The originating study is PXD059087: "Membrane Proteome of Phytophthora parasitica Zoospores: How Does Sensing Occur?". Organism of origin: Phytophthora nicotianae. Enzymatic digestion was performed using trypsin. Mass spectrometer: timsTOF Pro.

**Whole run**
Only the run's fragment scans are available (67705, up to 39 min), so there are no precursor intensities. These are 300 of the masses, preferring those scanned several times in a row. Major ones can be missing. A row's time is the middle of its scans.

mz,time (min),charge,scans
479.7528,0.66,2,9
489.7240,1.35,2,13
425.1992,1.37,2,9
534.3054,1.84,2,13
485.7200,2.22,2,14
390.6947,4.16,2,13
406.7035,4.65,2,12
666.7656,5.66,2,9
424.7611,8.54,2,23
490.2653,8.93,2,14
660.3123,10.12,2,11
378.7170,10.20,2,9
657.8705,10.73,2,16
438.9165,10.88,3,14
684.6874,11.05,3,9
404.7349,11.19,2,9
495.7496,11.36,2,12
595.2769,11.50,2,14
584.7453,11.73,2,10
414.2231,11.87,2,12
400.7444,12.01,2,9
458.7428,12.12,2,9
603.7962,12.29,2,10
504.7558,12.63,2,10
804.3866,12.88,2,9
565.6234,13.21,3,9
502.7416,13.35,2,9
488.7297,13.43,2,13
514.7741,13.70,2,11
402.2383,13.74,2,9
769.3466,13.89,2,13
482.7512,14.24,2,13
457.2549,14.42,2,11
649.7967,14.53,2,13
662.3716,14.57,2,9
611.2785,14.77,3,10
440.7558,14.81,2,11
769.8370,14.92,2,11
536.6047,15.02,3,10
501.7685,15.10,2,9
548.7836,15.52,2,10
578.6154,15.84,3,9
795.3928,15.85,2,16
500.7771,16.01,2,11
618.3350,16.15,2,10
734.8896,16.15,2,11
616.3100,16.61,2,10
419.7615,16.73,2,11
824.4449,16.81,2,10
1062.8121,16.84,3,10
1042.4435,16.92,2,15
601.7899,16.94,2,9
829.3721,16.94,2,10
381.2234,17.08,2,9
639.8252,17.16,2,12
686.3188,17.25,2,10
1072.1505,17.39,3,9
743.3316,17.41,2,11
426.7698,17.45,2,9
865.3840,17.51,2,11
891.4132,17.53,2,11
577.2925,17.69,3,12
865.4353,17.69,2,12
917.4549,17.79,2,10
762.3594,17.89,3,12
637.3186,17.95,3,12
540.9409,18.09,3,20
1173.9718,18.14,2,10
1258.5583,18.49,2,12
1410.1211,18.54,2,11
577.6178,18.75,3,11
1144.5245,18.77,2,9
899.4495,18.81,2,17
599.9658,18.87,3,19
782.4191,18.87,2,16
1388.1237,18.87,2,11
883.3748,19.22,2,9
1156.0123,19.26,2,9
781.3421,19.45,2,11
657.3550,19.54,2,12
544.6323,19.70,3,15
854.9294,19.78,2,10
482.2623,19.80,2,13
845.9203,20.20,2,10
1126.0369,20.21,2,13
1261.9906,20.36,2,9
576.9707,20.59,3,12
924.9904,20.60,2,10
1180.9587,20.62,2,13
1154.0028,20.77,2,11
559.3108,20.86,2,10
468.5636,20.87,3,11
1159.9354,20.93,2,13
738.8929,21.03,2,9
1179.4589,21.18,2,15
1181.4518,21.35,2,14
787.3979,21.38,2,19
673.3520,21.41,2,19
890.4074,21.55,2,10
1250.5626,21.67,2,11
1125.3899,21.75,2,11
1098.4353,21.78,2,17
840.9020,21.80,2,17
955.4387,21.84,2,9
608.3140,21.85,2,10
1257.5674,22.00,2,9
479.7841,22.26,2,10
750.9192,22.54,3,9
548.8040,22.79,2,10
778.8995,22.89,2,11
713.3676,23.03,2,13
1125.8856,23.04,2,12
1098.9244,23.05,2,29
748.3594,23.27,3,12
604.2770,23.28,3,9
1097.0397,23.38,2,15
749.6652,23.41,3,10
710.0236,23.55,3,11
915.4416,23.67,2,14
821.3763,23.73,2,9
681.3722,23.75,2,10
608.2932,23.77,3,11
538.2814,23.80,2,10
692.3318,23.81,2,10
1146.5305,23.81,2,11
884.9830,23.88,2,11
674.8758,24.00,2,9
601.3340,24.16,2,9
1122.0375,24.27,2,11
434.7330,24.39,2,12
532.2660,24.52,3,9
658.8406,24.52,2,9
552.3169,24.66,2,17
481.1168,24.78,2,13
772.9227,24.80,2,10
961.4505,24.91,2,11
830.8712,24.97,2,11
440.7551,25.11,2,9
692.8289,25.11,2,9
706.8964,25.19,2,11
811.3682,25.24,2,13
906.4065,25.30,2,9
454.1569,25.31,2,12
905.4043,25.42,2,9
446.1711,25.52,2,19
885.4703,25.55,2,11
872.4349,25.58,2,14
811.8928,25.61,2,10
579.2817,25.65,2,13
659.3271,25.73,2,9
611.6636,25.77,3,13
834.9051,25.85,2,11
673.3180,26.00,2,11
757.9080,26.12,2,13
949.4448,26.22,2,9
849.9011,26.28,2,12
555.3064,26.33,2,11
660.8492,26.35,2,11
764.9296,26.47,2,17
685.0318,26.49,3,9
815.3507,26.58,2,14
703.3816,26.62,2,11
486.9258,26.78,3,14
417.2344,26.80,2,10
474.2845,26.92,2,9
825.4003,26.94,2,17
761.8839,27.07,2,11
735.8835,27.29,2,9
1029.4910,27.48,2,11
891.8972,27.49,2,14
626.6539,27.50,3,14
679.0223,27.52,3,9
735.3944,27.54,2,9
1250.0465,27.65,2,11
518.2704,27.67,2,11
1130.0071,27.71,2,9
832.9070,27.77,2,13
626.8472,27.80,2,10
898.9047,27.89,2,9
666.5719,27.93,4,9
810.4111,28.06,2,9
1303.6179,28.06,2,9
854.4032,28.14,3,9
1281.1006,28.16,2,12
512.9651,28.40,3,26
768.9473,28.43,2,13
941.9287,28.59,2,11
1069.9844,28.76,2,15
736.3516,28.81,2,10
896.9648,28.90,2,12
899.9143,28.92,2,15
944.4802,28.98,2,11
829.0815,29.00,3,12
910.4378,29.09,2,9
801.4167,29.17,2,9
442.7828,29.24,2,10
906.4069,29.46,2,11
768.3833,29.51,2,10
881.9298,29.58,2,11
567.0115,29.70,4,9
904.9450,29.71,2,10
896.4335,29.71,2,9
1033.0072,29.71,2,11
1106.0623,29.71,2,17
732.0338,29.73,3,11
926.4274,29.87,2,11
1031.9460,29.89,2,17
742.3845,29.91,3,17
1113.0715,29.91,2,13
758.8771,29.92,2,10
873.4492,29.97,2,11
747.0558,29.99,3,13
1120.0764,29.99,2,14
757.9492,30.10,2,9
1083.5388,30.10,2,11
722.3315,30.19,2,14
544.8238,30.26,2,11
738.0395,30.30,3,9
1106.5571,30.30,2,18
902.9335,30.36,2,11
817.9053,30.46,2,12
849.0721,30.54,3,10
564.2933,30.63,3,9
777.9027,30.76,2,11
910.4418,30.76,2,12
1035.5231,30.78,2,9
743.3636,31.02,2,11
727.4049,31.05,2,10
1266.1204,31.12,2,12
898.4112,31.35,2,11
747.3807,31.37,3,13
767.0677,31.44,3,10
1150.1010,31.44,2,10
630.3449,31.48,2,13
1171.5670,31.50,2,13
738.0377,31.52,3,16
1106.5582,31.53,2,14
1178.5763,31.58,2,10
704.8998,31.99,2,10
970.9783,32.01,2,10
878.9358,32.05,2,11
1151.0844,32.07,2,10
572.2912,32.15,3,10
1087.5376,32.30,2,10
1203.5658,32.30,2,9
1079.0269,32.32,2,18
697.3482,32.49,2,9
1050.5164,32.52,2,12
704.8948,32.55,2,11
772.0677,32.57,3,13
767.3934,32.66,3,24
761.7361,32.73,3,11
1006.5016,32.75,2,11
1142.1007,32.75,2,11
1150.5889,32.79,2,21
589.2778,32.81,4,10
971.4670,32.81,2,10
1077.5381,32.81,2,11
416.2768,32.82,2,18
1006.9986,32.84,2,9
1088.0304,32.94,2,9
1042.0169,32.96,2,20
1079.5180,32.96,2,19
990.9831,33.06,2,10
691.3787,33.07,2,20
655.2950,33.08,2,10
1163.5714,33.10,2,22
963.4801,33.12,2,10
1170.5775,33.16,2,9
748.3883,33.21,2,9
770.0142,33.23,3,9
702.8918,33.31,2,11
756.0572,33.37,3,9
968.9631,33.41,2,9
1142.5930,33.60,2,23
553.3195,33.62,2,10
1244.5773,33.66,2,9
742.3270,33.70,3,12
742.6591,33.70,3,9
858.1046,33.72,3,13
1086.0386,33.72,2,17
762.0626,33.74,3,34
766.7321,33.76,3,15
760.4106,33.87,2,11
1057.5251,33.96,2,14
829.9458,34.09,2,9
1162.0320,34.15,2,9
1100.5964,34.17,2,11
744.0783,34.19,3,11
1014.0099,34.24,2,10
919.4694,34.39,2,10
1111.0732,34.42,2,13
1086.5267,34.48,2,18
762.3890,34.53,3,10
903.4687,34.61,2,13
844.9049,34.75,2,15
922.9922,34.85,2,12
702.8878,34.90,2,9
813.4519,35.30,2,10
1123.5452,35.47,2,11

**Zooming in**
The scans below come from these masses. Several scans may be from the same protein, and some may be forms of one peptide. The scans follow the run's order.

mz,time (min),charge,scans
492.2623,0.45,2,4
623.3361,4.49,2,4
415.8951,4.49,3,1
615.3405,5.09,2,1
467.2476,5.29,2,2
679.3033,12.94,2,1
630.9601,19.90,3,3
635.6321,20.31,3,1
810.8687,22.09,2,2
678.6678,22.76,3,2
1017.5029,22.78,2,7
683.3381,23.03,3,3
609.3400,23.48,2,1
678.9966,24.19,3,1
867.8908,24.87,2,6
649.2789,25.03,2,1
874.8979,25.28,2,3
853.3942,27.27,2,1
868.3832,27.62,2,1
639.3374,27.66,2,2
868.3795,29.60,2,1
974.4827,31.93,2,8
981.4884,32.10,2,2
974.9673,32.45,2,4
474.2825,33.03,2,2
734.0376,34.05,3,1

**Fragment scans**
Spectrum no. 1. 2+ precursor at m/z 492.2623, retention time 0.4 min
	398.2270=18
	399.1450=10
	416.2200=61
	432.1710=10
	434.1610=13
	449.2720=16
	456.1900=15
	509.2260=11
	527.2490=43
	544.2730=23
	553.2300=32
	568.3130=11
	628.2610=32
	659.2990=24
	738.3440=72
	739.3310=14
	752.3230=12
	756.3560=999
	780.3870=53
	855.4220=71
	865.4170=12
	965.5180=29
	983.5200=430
What each peak is: y4 416.2200 | y5-17 527.2490 | y5 544.2730 | int. PDQPD 553.2300 | b5 568.3130 | y6 659.2990 | y7-18 738.3440 | y7-17 739.3310 | y7 756.3560 | b7 780.3870 | y8 855.4220 | precursor 983.5200
Rank 1: KVPDQPDGK
How sure: 99%
Protein: Uncharacterized protein (L917_07372, W2LBF3)

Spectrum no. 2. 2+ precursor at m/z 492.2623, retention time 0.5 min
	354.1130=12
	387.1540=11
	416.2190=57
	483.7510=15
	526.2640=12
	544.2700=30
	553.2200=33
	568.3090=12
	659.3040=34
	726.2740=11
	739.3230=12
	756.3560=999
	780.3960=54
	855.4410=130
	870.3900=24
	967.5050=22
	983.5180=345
The same precursor as scan 1 and at about the same time. The peaks in common include scan 1's b5, b7, y4, y5, y6, y7 and y8.
What each peak is: y4 416.2190 | precursor-17(2+) 483.7510 | y5-18 526.2640 | y5 544.2700 | b5 568.3090 | y6 659.3040 | y7-17 739.3230 | y7 756.3560 | b7 780.3960 | y8 855.4410 | precursor 983.5180
Rank 1: KVPDQPDGK
How sure: 99%
Protein: Uncharacterized protein (L917_07372, W2LBF3)

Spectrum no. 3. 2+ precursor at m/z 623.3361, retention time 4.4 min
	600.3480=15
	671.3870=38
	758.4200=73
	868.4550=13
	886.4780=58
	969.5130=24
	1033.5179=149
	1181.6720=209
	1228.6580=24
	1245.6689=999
What each peak is: y5 600.3480 | y6 671.3870 | y7 758.4200 | y8 886.4780 | y9-64 969.5130 | y9 1033.5179 | precursor 1245.6689
Rank 1: LVM[Oxidation]QSAERPAK
How sure: 99%
Protein: Uncharacterized protein (L917_07372, W2LBF3)

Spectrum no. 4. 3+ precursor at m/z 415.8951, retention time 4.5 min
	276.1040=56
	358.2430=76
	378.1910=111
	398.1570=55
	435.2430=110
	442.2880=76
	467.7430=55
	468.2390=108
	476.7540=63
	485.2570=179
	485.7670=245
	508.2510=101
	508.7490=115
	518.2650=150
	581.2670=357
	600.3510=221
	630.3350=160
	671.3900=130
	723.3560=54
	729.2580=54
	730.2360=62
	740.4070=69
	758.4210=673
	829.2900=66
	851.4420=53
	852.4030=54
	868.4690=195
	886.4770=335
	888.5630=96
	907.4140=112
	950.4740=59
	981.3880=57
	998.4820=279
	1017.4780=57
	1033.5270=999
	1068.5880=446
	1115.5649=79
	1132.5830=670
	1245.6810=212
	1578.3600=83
Same neutral mass as scan 3, in a different charge state and at about the same time. The peaks in common include that scan's y5, y6, y7, y8 and y9.
What each peak is: int. M[Oxidation]Q 276.1040 | y9-18(2+) 508.2510 | y9-17(2+) 508.7490 | y5 600.3510 | y6 671.3900 | y7-18 740.4070 | y7 758.4210 | y8-18 868.4690 | y8 886.4770 | y9 1033.5270 | y10-64 1068.5880 | y10-17 1115.5649 | y10 1132.5830
Rank 1: LVM[Oxidation]QSAERPAK
How sure: 99%
Protein: Uncharacterized protein (L917_07372, W2LBF3)

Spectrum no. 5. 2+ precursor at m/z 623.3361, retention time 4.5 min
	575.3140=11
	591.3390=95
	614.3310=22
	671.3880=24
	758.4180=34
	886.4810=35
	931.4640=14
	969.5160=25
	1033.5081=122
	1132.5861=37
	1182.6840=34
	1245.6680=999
Same precursor as scan 3 and at about the same time. Shared peaks include scan 3's y6, y7, y8 and y9.
What each peak is: precursor-64(2+) 591.3390 | precursor-18(2+) 614.3310 | y6 671.3880 | y7 758.4180 | y8 886.4810 | b8 931.4640 | y9-64 969.5160 | y9 1033.5081 | y10 1132.5861 | precursor 1245.6680
Rank 1: LVM[Oxidation]QSAERPAK
How sure: 99%
Protein: Uncharacterized protein (L917_07372, W2LBF3)

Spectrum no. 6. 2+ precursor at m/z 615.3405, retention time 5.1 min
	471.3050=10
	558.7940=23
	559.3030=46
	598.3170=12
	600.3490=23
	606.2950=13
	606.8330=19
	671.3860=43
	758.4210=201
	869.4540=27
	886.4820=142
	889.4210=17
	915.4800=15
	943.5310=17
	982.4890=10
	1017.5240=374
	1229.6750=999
Relative to scan 3, the neutral mass is about 15.99 Da lighter. Shared peaks include that scan's y5, y6, y7 and y8. Shifted by that mass: scan 3's y9 to 1017.5240.
What each peak is: y4 471.3050 | y10(2+) 558.7940 | b5 559.3030 | y5 600.3490 | precursor-17(2+) 606.8330 | y6 671.3860 | y7 758.4210 | y8-17 869.4540 | y8 886.4820 | b8 915.4800 | y9 1017.5240 | precursor 1229.6750
Rank 1: LVMQSAERPAK
How sure: 99%
Protein: Uncharacterized protein (L917_07372, W2LBF3)

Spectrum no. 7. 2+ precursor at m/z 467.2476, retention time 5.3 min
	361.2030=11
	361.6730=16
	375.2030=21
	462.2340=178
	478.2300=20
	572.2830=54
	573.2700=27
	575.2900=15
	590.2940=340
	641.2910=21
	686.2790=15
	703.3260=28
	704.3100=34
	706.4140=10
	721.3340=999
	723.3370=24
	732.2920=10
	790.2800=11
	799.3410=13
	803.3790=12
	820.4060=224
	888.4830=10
Relative to scan 6, this peptide measures about 296.19 Da lighter. Shifted by that mass: scan 6's y6 to 375.2030 (y3 here), y7 to 462.2340 (y4 here), y8 to 590.2940 (y5 here), y9 to 721.3340 (y6 here).
What each peak is: y3 375.2030 | y4 462.2340 | y5-18 572.2830 | y5-17 573.2700 | y5 590.2940 | y6-18 703.3260 | y6-17 704.3100 | y6 721.3340 | y7-17 803.3790 | y7 820.4060
Rank 1: LVMQSAER
How sure: 99%
Protein: Uncharacterized protein (L917_07372, W2LBF3)

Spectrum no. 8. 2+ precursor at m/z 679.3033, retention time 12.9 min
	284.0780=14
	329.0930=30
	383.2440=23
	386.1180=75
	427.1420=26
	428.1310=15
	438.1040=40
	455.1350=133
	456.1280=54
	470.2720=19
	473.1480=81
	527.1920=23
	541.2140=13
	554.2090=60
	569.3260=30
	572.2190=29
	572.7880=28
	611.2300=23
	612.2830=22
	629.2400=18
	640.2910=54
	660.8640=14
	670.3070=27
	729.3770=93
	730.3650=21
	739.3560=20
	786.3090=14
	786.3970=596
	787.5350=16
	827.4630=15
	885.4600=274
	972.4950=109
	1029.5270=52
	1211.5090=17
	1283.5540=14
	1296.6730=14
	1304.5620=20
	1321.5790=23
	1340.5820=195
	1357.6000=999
What each peak is: b3 329.0930 | y3 383.2440 | b4 386.1180 | b5-18 455.1350 | b5-17 456.1280 | y4 470.2720 | b5 473.1480 | b6-18 554.2090 | b6 572.2190 | b7-18 611.2300 | b7 629.2400 | precursor-18(2+) 670.3070 | y6 729.3770 | y7 786.3970 | y8 885.4600 | y9 972.4950 | y10 1029.5270 | b12 1211.5090
Rank 1: C[Pyro-carbamidomethyl]ANGSVGC[Carbamidomethyl]VSHVK
How sure: 70%
Protein: Uncharacterized protein (L917_07372, W2LBF3), if the peptide is right

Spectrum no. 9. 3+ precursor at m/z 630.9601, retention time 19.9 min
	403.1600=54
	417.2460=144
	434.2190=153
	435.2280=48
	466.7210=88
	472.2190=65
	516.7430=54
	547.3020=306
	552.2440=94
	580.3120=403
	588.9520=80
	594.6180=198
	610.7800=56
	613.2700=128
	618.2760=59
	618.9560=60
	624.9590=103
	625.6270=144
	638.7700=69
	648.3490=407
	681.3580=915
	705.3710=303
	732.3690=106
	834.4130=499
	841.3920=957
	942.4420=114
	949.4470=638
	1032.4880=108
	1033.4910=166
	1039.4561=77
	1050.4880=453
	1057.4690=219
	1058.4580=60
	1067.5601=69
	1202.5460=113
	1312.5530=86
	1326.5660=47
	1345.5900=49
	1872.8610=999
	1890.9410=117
What each peak is: y3 417.2460 | b3 434.2190 | int. YLTG 435.2280 | b9-18(2+) 516.7430 | b4 547.3020 | y4 580.3120 | y10-18(2+) 613.2700 | precursor-18(3+) 624.9590 | b5 648.3490 | y5 681.3580 | b6 705.3710 | b7 834.4130 | y6 841.3920 | y7 942.4420 | b8 949.4470 | b9-18 1032.4880 | y8-18 1039.4561 | b9 1050.4880 | y8 1057.4690 | y11-18 1326.5660
Rank 1: RNYLTGEDTC[Carbamidomethyl]TYEIR
How sure: 99%
Protein: Uncharacterized protein (L917_07372, W2LBF3)

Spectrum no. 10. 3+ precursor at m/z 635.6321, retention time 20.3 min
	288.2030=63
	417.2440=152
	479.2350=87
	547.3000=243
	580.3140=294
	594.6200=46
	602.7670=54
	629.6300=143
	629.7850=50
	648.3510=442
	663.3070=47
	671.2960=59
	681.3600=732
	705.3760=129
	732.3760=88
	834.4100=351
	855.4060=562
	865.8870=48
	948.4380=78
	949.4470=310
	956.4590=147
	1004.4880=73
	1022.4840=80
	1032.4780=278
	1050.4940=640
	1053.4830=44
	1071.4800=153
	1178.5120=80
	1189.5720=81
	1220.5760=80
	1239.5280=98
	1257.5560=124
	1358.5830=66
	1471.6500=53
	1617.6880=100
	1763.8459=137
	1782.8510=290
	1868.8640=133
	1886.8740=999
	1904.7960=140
Relative to scan 9, this peptide measures about 14.02 Da heavier. Recurring here: that scan's b5, b6, b7, b8, b9, y3, y4 and y5. Moved by the same mass: that scan's y6 to 855.4060, y7 to 956.4590, y8 to 1071.4800.
What each peak is: y2 288.2030 | y3 417.2440 | b4 547.3000 | y4 580.3140 | precursor-18(3+) 629.6300 | b5 648.3510 | y11-17(2+) 671.2960 | y5 681.3600 | b6 705.3760 | b7 834.4100 | y6 855.4060 | b14(2+) 865.8870 | b8 949.4470 | y7 956.4590 | b9-18 1032.4780 | b9 1050.4940 | y8-18 1053.4830 | y8 1071.4800 | y10-18 1239.5280 | y10 1257.5560 | y11 1358.5830 | y12 1471.6500 | b13 1617.6880
Rank 1: RNYLTGEDTC[Propionamide]TYEIR
How sure: 90%
Protein: Uncharacterized protein (L917_07372, W2LBF3)

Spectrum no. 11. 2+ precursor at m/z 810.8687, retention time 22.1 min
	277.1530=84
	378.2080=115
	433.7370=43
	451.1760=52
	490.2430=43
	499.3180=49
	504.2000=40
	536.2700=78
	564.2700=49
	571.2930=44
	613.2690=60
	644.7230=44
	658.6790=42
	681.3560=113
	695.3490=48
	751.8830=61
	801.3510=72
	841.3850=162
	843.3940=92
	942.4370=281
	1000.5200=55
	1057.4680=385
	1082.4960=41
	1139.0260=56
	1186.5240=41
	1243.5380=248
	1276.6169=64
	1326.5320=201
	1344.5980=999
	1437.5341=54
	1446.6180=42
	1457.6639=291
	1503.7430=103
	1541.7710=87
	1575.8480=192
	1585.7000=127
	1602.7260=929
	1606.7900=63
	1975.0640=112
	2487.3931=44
Against scan 9, the neutral mass is about 270.14 Da lighter. The peaks in common include scan 9's y5, y6, y7 and y8. Moved by the same mass: scan 9's b5 to 378.2080 (b3 here), b7 to 564.2700 (b5 here).
What each peak is: b2 277.1530 | b3 378.2080 | b5 564.2700 | y10-18(2+) 613.2690 | y5 681.3560 | y6 841.3850 | y7 942.4370 | y8 1057.4680 | y9 1186.5240 | y10 1243.5380 | y11 1344.5980 | b12 1446.6180 | y12 1457.6639
Rank 1: YLTGEDTC[Carbamidomethyl]TYEIR
How sure: 99%
Protein: Uncharacterized protein (L917_07372, W2LBF3)

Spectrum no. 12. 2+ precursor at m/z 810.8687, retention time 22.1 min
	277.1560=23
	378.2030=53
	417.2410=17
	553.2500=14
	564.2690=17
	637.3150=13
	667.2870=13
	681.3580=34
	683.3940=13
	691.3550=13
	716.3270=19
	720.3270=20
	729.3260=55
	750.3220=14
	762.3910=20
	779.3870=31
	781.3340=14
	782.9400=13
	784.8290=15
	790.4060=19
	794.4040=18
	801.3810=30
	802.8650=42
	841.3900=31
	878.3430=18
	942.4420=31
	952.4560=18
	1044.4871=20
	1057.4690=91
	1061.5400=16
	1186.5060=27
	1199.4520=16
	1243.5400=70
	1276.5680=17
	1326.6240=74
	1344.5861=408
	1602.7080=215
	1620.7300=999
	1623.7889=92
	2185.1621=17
Same precursor as scan 11 and at about the same time. Shared peaks include scan 11's b5, y5, y6, y7, y8, y9, y10 and y11.
What each peak is: b2 277.1560 | b3 378.2030 | y3 417.2410 | b5 564.2690 | y5 681.3580 | y12-18(2+) 720.3270 | y12(2+) 729.3260 | y6 841.3900 | y7 942.4420 | y8 1057.4690 | y9 1186.5060 | y10 1243.5400 | y11 1344.5861 | precursor 1620.7300
Rank 1: YLTGEDTC[Carbamidomethyl]TYEIR
How sure: 99%
Protein: Uncharacterized protein (L917_07372, W2LBF3)

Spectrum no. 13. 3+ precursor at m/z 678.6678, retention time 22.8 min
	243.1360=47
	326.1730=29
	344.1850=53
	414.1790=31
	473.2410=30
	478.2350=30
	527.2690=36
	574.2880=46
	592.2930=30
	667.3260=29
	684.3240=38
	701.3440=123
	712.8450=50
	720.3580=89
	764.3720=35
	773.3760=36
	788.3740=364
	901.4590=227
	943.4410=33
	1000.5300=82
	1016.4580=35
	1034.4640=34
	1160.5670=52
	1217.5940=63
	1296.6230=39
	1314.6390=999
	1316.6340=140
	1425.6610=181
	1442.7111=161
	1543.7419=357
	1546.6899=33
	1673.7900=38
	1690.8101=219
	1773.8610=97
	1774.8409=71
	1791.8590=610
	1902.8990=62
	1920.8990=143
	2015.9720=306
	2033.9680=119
What each peak is: b2 243.1360 | b3-18 326.1730 | b3 344.1850 | int. PGC[Carbamidomethyl]V 414.1790 | b4-18 473.2410 | int. TFTQ 478.2350 | int. PGC[Carbamidomethyl]VI 527.2690 | b5-18 574.2880 | b5 592.2930 | y6-17 684.3240 | y6 701.3440 | y13-18(2+) 712.8450 | b6 720.3580 | y7 788.3740 | y8 901.4590 | y9 1000.5300 | b9-18 1016.4580 | b9 1034.4640 | y10 1160.5670 | y11 1217.5940 | y12-18 1296.6230 | y12 1314.6390 | b12-17 1316.6340 | y13-17 1425.6610 | y14 1543.7419 | y15-17 1673.7900 | y15 1690.8101 | y16-18 1773.8610 | y16-17 1774.8409 | y16 1791.8590 | y17-18 1902.8990 | y17 1920.8990
Rank 1: LETFTQPGC[Carbamidomethyl]VISGC[Carbamidomethyl]HTVK
How sure: 99%
Protein: Uncharacterized protein (L917_07372, W2LBF3)

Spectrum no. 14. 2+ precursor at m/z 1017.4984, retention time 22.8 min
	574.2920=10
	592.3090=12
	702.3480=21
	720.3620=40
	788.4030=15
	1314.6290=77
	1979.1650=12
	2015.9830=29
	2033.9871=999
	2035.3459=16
What each peak is: b5-18 574.2920 | b5 592.3090 | b6-18 702.3480 | b6 720.3620 | y12 1314.6290 | precursor 2033.9871
Rank 1: LETFTQPGC[Carbamidomethyl]VISGC[Carbamidomethyl]HTVK
How sure: 60%
Protein: Uncharacterized protein (L917_07372, W2LBF3), if the peptide is right

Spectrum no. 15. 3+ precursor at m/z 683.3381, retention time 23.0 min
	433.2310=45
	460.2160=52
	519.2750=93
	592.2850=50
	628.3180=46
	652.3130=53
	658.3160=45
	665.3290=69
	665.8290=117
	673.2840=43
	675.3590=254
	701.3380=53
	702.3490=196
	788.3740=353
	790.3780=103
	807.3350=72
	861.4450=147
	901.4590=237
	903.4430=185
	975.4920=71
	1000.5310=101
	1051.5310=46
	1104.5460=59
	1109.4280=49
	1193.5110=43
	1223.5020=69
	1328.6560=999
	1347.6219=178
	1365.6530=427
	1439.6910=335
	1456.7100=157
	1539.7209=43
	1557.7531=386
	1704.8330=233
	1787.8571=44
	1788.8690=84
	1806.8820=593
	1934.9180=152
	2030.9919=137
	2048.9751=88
Compared with scan 13, this peptide measures about 14.01 Da heavier. Recurring here: that scan's y6, y7, y8 and y9. Moved by the same mass: that scan's y12 to 1328.6560, y14 to 1557.7531, y15 to 1704.8330, y17 to 1934.9180.
What each peak is: int. PGC[Propionamide]VIS 628.3180 | y6 701.3380 | b6-18 702.3490 | y7 788.3740 | y8 901.4590 | y16(2+) 903.4430 | y9 1000.5310 | y12 1328.6560 | y13-17 1439.6910 | y13 1456.7100 | y14 1557.7531 | y15 1704.8330 | y16-18 1787.8571 | y16-17 1788.8690 | y17 1934.9180
Rank 1: LETFTQPGC[Propionamide]VISGC[Carbamidomethyl]HTVK
How sure: 70%
Protein: Uncharacterized protein (L917_07372, W2LBF3), if the peptide is right

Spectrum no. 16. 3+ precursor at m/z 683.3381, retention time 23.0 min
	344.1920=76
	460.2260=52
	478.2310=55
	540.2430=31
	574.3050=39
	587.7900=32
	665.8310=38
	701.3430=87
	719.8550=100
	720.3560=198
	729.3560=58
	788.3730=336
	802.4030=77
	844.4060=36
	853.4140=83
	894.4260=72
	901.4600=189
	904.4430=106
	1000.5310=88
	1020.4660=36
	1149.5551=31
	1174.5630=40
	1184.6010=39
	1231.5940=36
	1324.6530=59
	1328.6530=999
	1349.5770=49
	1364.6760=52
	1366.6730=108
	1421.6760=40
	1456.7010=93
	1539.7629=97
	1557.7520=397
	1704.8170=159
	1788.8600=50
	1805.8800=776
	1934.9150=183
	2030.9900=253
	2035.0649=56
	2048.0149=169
Relative to scan 13, the neutral mass is about 14.01 Da heavier. The peaks in common include that scan's b6, y6, y7, y8 and y9. Shifted by that mass: that scan's y10 to 1174.5630, y11 to 1231.5940, y12 to 1328.6530, y14 to 1557.7520, y15 to 1704.8170.
What each peak is: int. TFTQ 478.2310 | y10(2+) 587.7900 | y6 701.3430 | y13-18(2+) 719.8550 | b6 720.3560 | y7 788.3730 | y15-17(2+) 844.4060 | y16-18(2+) 894.4260 | y8 901.4600 | y9 1000.5310 | y10 1174.5630 | y11 1231.5940 | y12 1328.6530 | y13 1456.7010 | y14-18 1539.7629 | y14 1557.7520 | y15 1704.8170 | y16-17 1788.8600 | y16 1805.8800 | y17 1934.9150
Rank 1: LETFTQPGC[Propionamide]VISGC[Carbamidomethyl]HTVK
How sure: 90%
Protein: Uncharacterized protein (L917_07372, W2LBF3)

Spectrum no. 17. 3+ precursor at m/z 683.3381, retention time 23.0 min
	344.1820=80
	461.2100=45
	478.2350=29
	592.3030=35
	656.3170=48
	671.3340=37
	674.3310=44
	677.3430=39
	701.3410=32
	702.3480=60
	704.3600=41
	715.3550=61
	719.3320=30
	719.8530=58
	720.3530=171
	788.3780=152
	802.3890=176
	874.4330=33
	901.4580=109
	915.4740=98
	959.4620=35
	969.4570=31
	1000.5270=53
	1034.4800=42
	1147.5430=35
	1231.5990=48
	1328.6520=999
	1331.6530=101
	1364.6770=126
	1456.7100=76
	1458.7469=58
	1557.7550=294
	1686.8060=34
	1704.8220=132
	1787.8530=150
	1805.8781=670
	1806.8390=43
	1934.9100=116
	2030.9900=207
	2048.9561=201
The same precursor as scan 16 and at about the same time. A modification may sit on another residue here, which would move the fragments between the two sites. Recurring here: that scan's b6, y11, y12, y13, y14, y15, y16 and y17.
What each peak is: b3 344.1820 | b5 592.3030 | y12-17(2+) 656.3170 | precursor-18(3+) 677.3430 | b6-18 702.3480 | y6 715.3550 | y13-18(2+) 719.8530 | b6 720.3530 | y7 802.3890 | b8 874.4330 | y8 915.4740 | y17-17(2+) 959.4620 | b9 1034.4800 | y11 1231.5990 | y12 1328.6520 | y13 1456.7100 | y14 1557.7550 | y15-18 1686.8060 | y15 1704.8220 | y16-18 1787.8530 | y16 1805.8781 | y17 1934.9100
Rank 1: LETFTQPGC[Carbamidomethyl]VISGC[Propionamide]HTVK
How sure: 70%
Protein: Uncharacterized protein (L917_07372, W2LBF3), if the peptide is right

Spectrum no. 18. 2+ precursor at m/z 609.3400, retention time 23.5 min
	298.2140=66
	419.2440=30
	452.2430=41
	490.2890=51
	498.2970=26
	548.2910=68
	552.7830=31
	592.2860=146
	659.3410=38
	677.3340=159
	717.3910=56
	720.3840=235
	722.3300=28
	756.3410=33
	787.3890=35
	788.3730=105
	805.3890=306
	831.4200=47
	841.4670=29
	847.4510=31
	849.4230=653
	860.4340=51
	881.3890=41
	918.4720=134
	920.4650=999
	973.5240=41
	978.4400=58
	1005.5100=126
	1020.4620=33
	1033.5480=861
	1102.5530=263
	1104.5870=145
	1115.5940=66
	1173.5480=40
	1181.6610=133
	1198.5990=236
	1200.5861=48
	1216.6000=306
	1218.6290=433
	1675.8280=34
What each peak is: b3 298.2140 | y4 490.2890 | b5 498.2970 | y6 720.3840 | y7-18 831.4200 | b8 841.4670 | y7 849.4230 | y8 920.4650 | y9 1033.5480 | y10 1104.5870
Rank 1: LALAEETLETK
How sure: 99%
Protein: PPIase cyclophilin-type domain-containing protein (L914_07694, W2NG45)

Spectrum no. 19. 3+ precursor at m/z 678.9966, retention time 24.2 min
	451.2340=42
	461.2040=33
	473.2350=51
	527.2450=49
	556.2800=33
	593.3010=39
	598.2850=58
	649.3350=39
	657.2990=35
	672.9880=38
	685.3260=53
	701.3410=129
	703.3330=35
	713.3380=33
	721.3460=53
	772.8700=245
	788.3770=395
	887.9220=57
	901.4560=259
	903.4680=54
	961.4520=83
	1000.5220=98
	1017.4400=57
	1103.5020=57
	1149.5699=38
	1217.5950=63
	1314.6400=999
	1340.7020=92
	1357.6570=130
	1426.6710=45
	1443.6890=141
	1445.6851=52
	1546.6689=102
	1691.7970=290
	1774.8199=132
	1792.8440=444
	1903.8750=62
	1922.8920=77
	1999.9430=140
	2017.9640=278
Against scan 13, the neutral mass is about 0.99 Da heavier. Recurring here: that scan's y6, y7, y8, y9, y11 and y12. Moved by the same mass: scan 13's b6 to 721.3460, y15 to 1691.7970, y16 to 1792.8440.
What each peak is: y8(2+) 451.2340 | y16(3+) 598.2850 | precursor-18(3+) 672.9880 | y6 701.3410 | b6-18 703.3330 | y13-18(2+) 713.3380 | b6 721.3460 | y14(2+) 772.8700 | y7 788.3770 | y16-18(2+) 887.9220 | y8 901.4560 | y17(2+) 961.4520 | y9 1000.5220 | b9-18 1017.4400 | y11 1217.5950 | y12 1314.6400 | y13-17 1426.6710 | y13 1443.6890 | y15 1691.7970 | y16-18 1774.8199 | y16 1792.8440 | y17-18 1903.8750
Rank 1: LETFTQ[Deamidated]PGC[Carbamidomethyl]VISGC[Carbamidomethyl]HTVK
How sure: 98%
Protein: Uncharacterized protein (L917_07372, W2LBF3)

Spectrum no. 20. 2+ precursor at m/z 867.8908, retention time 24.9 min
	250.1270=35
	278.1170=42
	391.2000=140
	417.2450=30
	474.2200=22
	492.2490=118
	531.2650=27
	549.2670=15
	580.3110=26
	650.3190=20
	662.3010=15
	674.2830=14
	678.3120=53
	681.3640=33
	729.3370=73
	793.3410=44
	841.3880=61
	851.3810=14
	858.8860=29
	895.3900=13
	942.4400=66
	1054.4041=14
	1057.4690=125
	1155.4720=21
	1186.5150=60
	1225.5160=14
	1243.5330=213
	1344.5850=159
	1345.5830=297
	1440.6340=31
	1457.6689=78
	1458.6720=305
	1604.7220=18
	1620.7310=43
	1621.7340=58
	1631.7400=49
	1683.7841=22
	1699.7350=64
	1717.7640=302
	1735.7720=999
Compared with scan 11, the neutral mass is about 114.04 Da heavier. Recurring here: that scan's y5, y6, y7, y8, y9, y10, y11 and y12. Moved by the same mass: that scan's b2 to 391.2000 (b3 here), b3 to 492.2490 (b4 here), b5 to 678.3120 (b6 here).
What each peak is: b2 278.1170 | b3 391.2000 | y3 417.2450 | b4 492.2490 | b5-18 531.2650 | b5 549.2670 | y4 580.3110 | a6 650.3190 | b6 678.3120 | y5 681.3640 | y12(2+) 729.3370 | b7 793.3410 | y6 841.3880 | precursor-18(2+) 858.8860 | y7 942.4400 | y8 1057.4690 | b10 1155.4720 | y9 1186.5150 | y10-18 1225.5160 | y10 1243.5330 | y11 1344.5850 | y12-17 1440.6340 | y12 1457.6689 | y13 1620.7310 | y13 13C 1621.7340
Rank 1: NYLTGEDTC[Carbamidomethyl]TYEIR
How sure: 99%
Protein: Uncharacterized protein (L917_07372, W2LBF3)

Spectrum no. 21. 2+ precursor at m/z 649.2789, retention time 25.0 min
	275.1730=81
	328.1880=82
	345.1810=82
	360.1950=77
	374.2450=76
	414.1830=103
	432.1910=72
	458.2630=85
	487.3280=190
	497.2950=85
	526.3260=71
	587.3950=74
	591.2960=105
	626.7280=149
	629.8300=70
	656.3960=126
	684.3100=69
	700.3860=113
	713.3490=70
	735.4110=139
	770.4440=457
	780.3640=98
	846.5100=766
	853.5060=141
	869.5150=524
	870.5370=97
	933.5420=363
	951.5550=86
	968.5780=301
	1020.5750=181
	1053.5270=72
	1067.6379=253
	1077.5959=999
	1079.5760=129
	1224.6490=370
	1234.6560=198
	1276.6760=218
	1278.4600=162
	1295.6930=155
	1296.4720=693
What each peak is: nothing assigned
Rank 1: none found

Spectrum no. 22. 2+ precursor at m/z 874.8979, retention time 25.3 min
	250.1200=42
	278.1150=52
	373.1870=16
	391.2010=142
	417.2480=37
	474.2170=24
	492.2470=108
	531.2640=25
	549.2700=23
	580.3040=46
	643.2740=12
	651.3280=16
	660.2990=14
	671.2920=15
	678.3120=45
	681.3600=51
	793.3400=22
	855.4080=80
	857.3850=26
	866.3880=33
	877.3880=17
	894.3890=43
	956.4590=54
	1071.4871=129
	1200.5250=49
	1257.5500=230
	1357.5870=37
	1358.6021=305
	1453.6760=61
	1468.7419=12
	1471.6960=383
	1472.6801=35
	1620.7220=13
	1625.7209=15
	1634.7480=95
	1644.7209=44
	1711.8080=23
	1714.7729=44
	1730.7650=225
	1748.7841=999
Compared with scan 20, the neutral mass is about 14.01 Da heavier. Shared peaks include that scan's b2, b3, b4, b5, b6, b7, y3 and y5. Moved by the same mass: scan 20's y6 to 855.4080, y7 to 956.4590, y8 to 1071.4871, y9 to 1200.5250, y10 to 1257.5500.
What each peak is: a2 250.1200 | b2 278.1150 | b3-18 373.1870 | b3 391.2010 | y3 417.2480 | b4 492.2470 | b5-18 531.2640 | b5 549.2700 | b6-18 660.2990 | y11-17(2+) 671.2920 | b6 678.3120 | y5 681.3600 | b7 793.3400 | y6 855.4080 | precursor-17(2+) 866.3880 | b8 894.3890 | y7 956.4590 | y8 1071.4871 | y9 1200.5250 | y10 1257.5500 | y11 1358.6021 | y12-18 1453.6760 | y12 1471.6960 | y13 1634.7480 | precursor 1748.7841
Rank 1: NYLTGEDTC[Propionamide]TYEIR
How sure: 90%
Protein: Uncharacterized protein (L917_07372, W2LBF3)

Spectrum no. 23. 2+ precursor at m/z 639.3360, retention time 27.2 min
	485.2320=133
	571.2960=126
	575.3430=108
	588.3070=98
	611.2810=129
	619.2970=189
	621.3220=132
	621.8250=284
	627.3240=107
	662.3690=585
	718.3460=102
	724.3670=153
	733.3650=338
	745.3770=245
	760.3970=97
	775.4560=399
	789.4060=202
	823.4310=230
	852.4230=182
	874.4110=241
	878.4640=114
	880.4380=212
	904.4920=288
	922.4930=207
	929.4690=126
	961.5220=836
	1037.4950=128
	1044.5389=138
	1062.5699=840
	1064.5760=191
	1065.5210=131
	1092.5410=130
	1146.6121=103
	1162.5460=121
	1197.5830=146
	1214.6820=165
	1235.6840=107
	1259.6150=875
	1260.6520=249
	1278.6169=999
What each peak is: y5 575.3430 | y6 662.3690 | y7 775.4560 | y8 904.4920 | y9 961.5220 | y10 1062.5699
Rank 1: NTTGELSSILDK
How sure: 99%
Protein: Serine/threonine protein kinase (L917_11360, W2KXC7)

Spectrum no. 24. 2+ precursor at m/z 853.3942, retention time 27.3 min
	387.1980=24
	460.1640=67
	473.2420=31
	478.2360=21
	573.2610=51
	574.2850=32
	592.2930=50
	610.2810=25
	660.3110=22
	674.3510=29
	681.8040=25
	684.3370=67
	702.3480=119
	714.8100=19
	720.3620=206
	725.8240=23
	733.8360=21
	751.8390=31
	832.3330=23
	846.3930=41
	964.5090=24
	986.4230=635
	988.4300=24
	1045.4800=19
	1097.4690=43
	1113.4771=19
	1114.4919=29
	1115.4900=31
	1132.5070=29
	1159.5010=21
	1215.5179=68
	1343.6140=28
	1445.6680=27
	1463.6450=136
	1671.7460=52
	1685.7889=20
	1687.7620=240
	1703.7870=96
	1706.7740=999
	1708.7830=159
Compared with scan 13, the neutral mass is about 328.21 Da lighter. Shared peaks include that scan's b5 and b6. Moved by the same mass: that scan's y7 to 460.1640 (y4 here), y12 to 986.4230 (y9 here), y14 to 1215.5179 (y11 here), y16 to 1463.6450 (y13 here).
What each peak is: y4 460.1640 | b4-18 473.2420 | b5-18 574.2850 | b5 592.2930 | y12(2+) 681.8040 | b6-18 702.3480 | b6 720.3620 | y7 832.3330 | y9 986.4230 | y10-17 1097.4690 | y10 1114.4919 | y10 13C 1115.4900 | y11 1215.5179 | y13 1463.6450
Rank 1: LETFTQPGC[Carbamidomethyl]VISGC[Carbamidomethyl]H
How sure: 99%
Protein: Uncharacterized protein (L917_07372, W2LBF3)

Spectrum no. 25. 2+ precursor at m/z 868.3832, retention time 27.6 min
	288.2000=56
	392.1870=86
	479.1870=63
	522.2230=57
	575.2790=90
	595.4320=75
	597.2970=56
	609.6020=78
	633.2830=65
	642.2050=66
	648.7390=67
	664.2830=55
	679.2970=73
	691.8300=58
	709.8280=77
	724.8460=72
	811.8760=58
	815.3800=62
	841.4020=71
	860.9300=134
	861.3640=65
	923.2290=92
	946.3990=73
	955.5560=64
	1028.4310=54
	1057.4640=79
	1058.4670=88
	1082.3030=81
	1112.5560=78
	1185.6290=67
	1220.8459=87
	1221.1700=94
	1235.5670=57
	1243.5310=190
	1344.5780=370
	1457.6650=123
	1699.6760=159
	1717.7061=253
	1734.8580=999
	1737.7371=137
Compared with scan 20, the neutral mass is about 0.98 Da heavier. Recurring here: scan 20's y6, y8, y10, y11 and y12. Shifted by that mass: that scan's b3 to 392.1870, b6 to 679.2970.
What each peak is: y2 288.2000 | b3 392.1870 | y11-17(2+) 664.2830 | b6 679.2970 | y6 841.4020 | y8 1057.4640 | y8 13C 1058.4670 | y10 1243.5310 | y11 1344.5780 | y12 1457.6650
Rank 1: N[Deamidated]YLTGEDTC[Carbamidomethyl]TYEIR
How sure: 85%
Protein: Uncharacterized protein (L917_07372, W2LBF3)

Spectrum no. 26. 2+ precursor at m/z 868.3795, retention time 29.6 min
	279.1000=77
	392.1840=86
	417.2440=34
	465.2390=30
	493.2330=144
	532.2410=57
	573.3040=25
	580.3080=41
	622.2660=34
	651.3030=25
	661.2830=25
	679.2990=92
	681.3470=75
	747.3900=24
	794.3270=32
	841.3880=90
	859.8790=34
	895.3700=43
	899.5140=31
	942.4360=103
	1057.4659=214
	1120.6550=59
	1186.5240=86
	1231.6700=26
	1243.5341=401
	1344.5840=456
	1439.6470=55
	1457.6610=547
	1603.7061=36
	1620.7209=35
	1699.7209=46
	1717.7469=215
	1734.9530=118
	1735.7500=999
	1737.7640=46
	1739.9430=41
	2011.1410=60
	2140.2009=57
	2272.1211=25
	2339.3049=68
Same precursor as scan 25, but 2 min later. The peaks in common include scan 25's b3, b6, y6, y8, y10, y11 and y12.
What each peak is: b2 279.1000 | b3 392.1840 | y3 417.2440 | a4 465.2390 | b4 493.2330 | b5-18 532.2410 | y4 580.3080 | y10(2+) 622.2660 | a6 651.3030 | b6-18 661.2830 | b6 679.2990 | y5 681.3470 | b7 794.3270 | y6 841.3880 | precursor-17(2+) 859.8790 | b8 895.3700 | y7 942.4360 | y8 1057.4659 | y9 1186.5240 | y10 1243.5341 | y11 1344.5840 | y12-18 1439.6470 | y12 1457.6610 | y13-17 1603.7061 | y13 1620.7209 | precursor 1735.7500
Rank 1: N[Deamidated]YLTGEDTC[Carbamidomethyl]TYEIR
How sure: 98%
Protein: Uncharacterized protein (L917_07372, W2LBF3)

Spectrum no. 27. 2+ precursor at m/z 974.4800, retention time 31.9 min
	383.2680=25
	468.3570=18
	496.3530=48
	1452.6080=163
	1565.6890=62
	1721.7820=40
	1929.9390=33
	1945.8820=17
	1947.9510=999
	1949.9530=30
What each peak is: b4 383.2680 | a5 468.3570 | b5 496.3530 | y11 1452.6080 | y12 1565.6890 | y14 1721.7820 | precursor 1947.9510
Rank 1: LLGVLPQEDC[Carbamidomethyl]FNC[Carbamidomethyl]QVR
How sure: 60%
Protein: Uncharacterized protein (L917_07372, W2LBF3), if the peptide is right

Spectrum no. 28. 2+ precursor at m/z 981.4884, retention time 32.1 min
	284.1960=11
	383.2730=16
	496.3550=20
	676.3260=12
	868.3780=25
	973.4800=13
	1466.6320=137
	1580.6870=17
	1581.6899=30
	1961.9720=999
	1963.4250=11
What each peak is: b3 284.1960 | b5 496.3550 | y5 676.3260 | y11 1466.6320
Rank 1: LLGVLPQE[Methyl]DC[Carbamidomethyl]FNC[Carbamidomethyl]QVR
How sure: 25%
Other possibilities: LLGVLPQED[Methyl]C[Carbamidomethyl]FNC[Carbamidomethyl]QVR (15%)
The peaks do not settle the modification site.
Protein: Uncharacterized protein (L917_07372, W2LBF3), if the peptide is right

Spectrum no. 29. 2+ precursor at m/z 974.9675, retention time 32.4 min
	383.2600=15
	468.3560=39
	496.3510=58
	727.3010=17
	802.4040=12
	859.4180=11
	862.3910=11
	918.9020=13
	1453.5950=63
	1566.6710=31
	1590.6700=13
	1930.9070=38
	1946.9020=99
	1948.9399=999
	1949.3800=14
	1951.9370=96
What each peak is: b4 383.2600 | a5 468.3560 | b5 496.3510 | y11(2+) 727.3010 | y11 1453.5950 | y12 1566.6710 | precursor 1948.9399
Rank 1: LLGVLPQ[Deamidated]EDC[Carbamidomethyl]FNC[Carbamidomethyl]QVR
How sure: 20%
Other possibilities: LLGVLPQEDC[Carbamidomethyl]FNC[Carbamidomethyl]Q[Deamidated]VR (20%); LLGVLPQEDC[Carbamidomethyl]FN[Deamidated]C[Carbamidomethyl]QVR (15%)
The peaks do not settle the modification site.
Protein: Uncharacterized protein (L917_07372, W2LBF3), if the peptide is right

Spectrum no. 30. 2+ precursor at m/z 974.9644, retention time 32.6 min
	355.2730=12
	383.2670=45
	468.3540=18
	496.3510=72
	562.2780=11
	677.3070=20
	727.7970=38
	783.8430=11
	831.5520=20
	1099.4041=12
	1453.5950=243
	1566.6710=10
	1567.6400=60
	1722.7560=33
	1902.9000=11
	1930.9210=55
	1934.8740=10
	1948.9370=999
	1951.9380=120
What each peak is: a4 355.2730 | b4 383.2670 | a5 468.3540 | b5 496.3510 | y4 562.2780 | y5 677.3070 | y12(2+) 783.8430 | y11 1453.5950 | y12 1566.6710 | y14 1722.7560 | precursor 1948.9370
Rank 1: LLGVLPQEDC[Carbamidomethyl]FN[Deamidated]C[Carbamidomethyl]QVR
How sure: 80%
Protein: Uncharacterized protein (L917_07372, W2LBF3), if the peptide is right

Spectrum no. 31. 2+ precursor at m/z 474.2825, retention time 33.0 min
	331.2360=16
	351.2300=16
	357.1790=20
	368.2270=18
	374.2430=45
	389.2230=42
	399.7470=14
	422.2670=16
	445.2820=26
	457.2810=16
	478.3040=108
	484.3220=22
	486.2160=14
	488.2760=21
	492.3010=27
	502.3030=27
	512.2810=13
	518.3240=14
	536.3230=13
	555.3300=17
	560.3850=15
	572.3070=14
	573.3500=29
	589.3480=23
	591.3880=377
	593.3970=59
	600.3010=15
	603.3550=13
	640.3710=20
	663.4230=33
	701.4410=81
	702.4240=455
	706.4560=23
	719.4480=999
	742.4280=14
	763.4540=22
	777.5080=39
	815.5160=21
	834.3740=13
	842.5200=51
What each peak is: y3 331.2360 | b3 357.1790 | int. LFL 374.2430 | int. LFLA 445.2820 | y4 478.3040 | y5 591.3880 | b5-17 600.3010 | y6-17 702.4240 | y6 719.4480
Rank 1: DLQLFLAK
How sure: 99%
Protein: Serine/threonine protein kinase (L917_11360, W2KXC7)
Probable co-eluting peptide: GLAFLTVVK, charge 2, m/z 474.30; its peaks: b4 389.2230 | b5 502.3030 | b6 603.3550 | y6 706.4560

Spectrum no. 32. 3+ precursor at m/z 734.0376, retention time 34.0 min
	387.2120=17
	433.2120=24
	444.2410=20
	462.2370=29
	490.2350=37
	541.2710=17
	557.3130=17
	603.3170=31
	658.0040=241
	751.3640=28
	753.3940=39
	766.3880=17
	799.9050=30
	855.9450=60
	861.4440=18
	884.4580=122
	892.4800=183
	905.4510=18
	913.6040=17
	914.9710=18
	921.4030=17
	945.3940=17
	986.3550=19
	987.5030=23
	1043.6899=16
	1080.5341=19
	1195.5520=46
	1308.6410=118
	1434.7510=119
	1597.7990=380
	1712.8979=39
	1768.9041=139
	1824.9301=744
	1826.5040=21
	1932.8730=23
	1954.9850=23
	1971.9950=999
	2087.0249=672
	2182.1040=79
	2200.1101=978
What each peak is: b4 433.2120 | a5 462.2370 | b5 490.2350 | b6 603.3170 | y17(3+) 658.0040 | b7 766.3880 | y14(2+) 855.9450 | y15(2+) 884.4580 | y8 892.4800 | b10 1195.5520 | b11 1308.6410 | y12 1434.7510 | y13 1597.7990 | y16 1824.9301 | y17-17 1954.9850 | y17 1971.9950 | y18 2087.0249 | precursor 2200.1101
Rank 1: IDFGGIYYEHLPSGELYVK
How sure: 99%
Protein: Uncharacterized protein (L917_07372, W2LBF3)

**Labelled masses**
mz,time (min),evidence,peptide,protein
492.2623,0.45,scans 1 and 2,KVPDQPDGK,Uncharacterized protein (W2LBF3)
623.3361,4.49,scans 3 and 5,LVM[Oxidation]QSAERPAK,Uncharacterized protein (W2LBF3)
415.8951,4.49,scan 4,LVM[Oxidation]QSAERPAK,Uncharacterized protein (W2LBF3)
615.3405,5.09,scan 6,LVMQSAERPAK,Uncharacterized protein (W2LBF3)
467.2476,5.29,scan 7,LVMQSAER,Uncharacterized protein (W2LBF3)
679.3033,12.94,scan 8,C[Pyro-carbamidomethyl]ANGSVGC[Carbamidomethyl]VSHVK (uncertain),"Uncharacterized protein (W2LBF3), if the peptide is right"
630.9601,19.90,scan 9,RNYLTGEDTC[Carbamidomethyl]TYEIR,Uncharacterized protein (W2LBF3)
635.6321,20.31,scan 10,RNYLTGEDTC[Propionamide]TYEIR,Uncharacterized protein (W2LBF3)
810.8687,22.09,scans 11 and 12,YLTGEDTC[Carbamidomethyl]TYEIR,Uncharacterized protein (W2LBF3)
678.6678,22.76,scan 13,LETFTQPGC[Carbamidomethyl]VISGC[Carbamidomethyl]HTVK,Uncharacterized protein (W2LBF3)
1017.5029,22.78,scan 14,LETFTQPGC[Carbamidomethyl]VISGC[Carbamidomethyl]HTVK (uncertain),"Uncharacterized protein (W2LBF3), if the peptide is right"
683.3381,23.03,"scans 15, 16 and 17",LETFTQPGC[Propionamide]VISGC[Carbamidomethyl]HTVK,Uncharacterized protein (W2LBF3)
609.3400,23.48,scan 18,LALAEETLETK,PPIase cyclophilin-type domain-containing protein (W2NG45)
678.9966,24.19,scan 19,LETFTQ[Deamidated]PGC[Carbamidomethyl]VISGC[Carbamidomethyl]HTVK,Uncharacterized protein (W2LBF3)
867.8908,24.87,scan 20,NYLTGEDTC[Carbamidomethyl]TYEIR,Uncharacterized protein (W2LBF3)
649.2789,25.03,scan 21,no label,-
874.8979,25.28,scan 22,NYLTGEDTC[Propionamide]TYEIR,Uncharacterized protein (W2LBF3)
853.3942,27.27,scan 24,LETFTQPGC[Carbamidomethyl]VISGC[Carbamidomethyl]H,Uncharacterized protein (W2LBF3)
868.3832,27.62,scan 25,N[Deamidated]YLTGEDTC[Carbamidomethyl]TYEIR,Uncharacterized protein (W2LBF3)
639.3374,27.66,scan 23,NTTGELSSILDK,Serine/threonine protein kinase (W2KXC7)
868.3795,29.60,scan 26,N[Deamidated]YLTGEDTC[Carbamidomethyl]TYEIR,Uncharacterized protein (W2LBF3)
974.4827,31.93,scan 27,LLGVLPQEDC[Carbamidomethyl]FNC[Carbamidomethyl]QVR (uncertain),"Uncharacterized protein (W2LBF3), if the peptide is right"
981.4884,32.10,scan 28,LLGVLPQE[Methyl]DC[Carbamidomethyl]FNC[Carbamidomethyl]QVR (only a guess),"Uncharacterized protein (W2LBF3), if the peptide is right"
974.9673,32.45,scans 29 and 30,LLGVLPQEDC[Carbamidomethyl]FN[Deamidated]C[Carbamidomethyl]QVR (uncertain),"Uncharacterized protein (W2LBF3), if the peptide is right"
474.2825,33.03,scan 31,DLQLFLAK,Serine/threonine protein kinase (W2KXC7)
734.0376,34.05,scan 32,IDFGGIYYEHLPSGELYVK,Uncharacterized protein (W2LBF3)

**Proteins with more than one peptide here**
- Scans 1, 2, 3, 4, 5, 6, 7, 9, 10, 11, 12, 13, 16, 19, 20, 22, 24, 25, 26 and 32: 9 peptides of Uncharacterized protein (L917_07372, W2LBF3). These scans cover residues 89-99, 106-123, 140-148, 152-170 and 174-188 of its 195 residues. Scans 8, 14, 15, 17, 27, 28, 29 and 30 may belong here too.
- Scans 23 and 31: 2 peptides of Serine/threonine protein kinase (L917_11360, W2KXC7). These scans cover residues 48-55 and 188-199 of its 594 residues.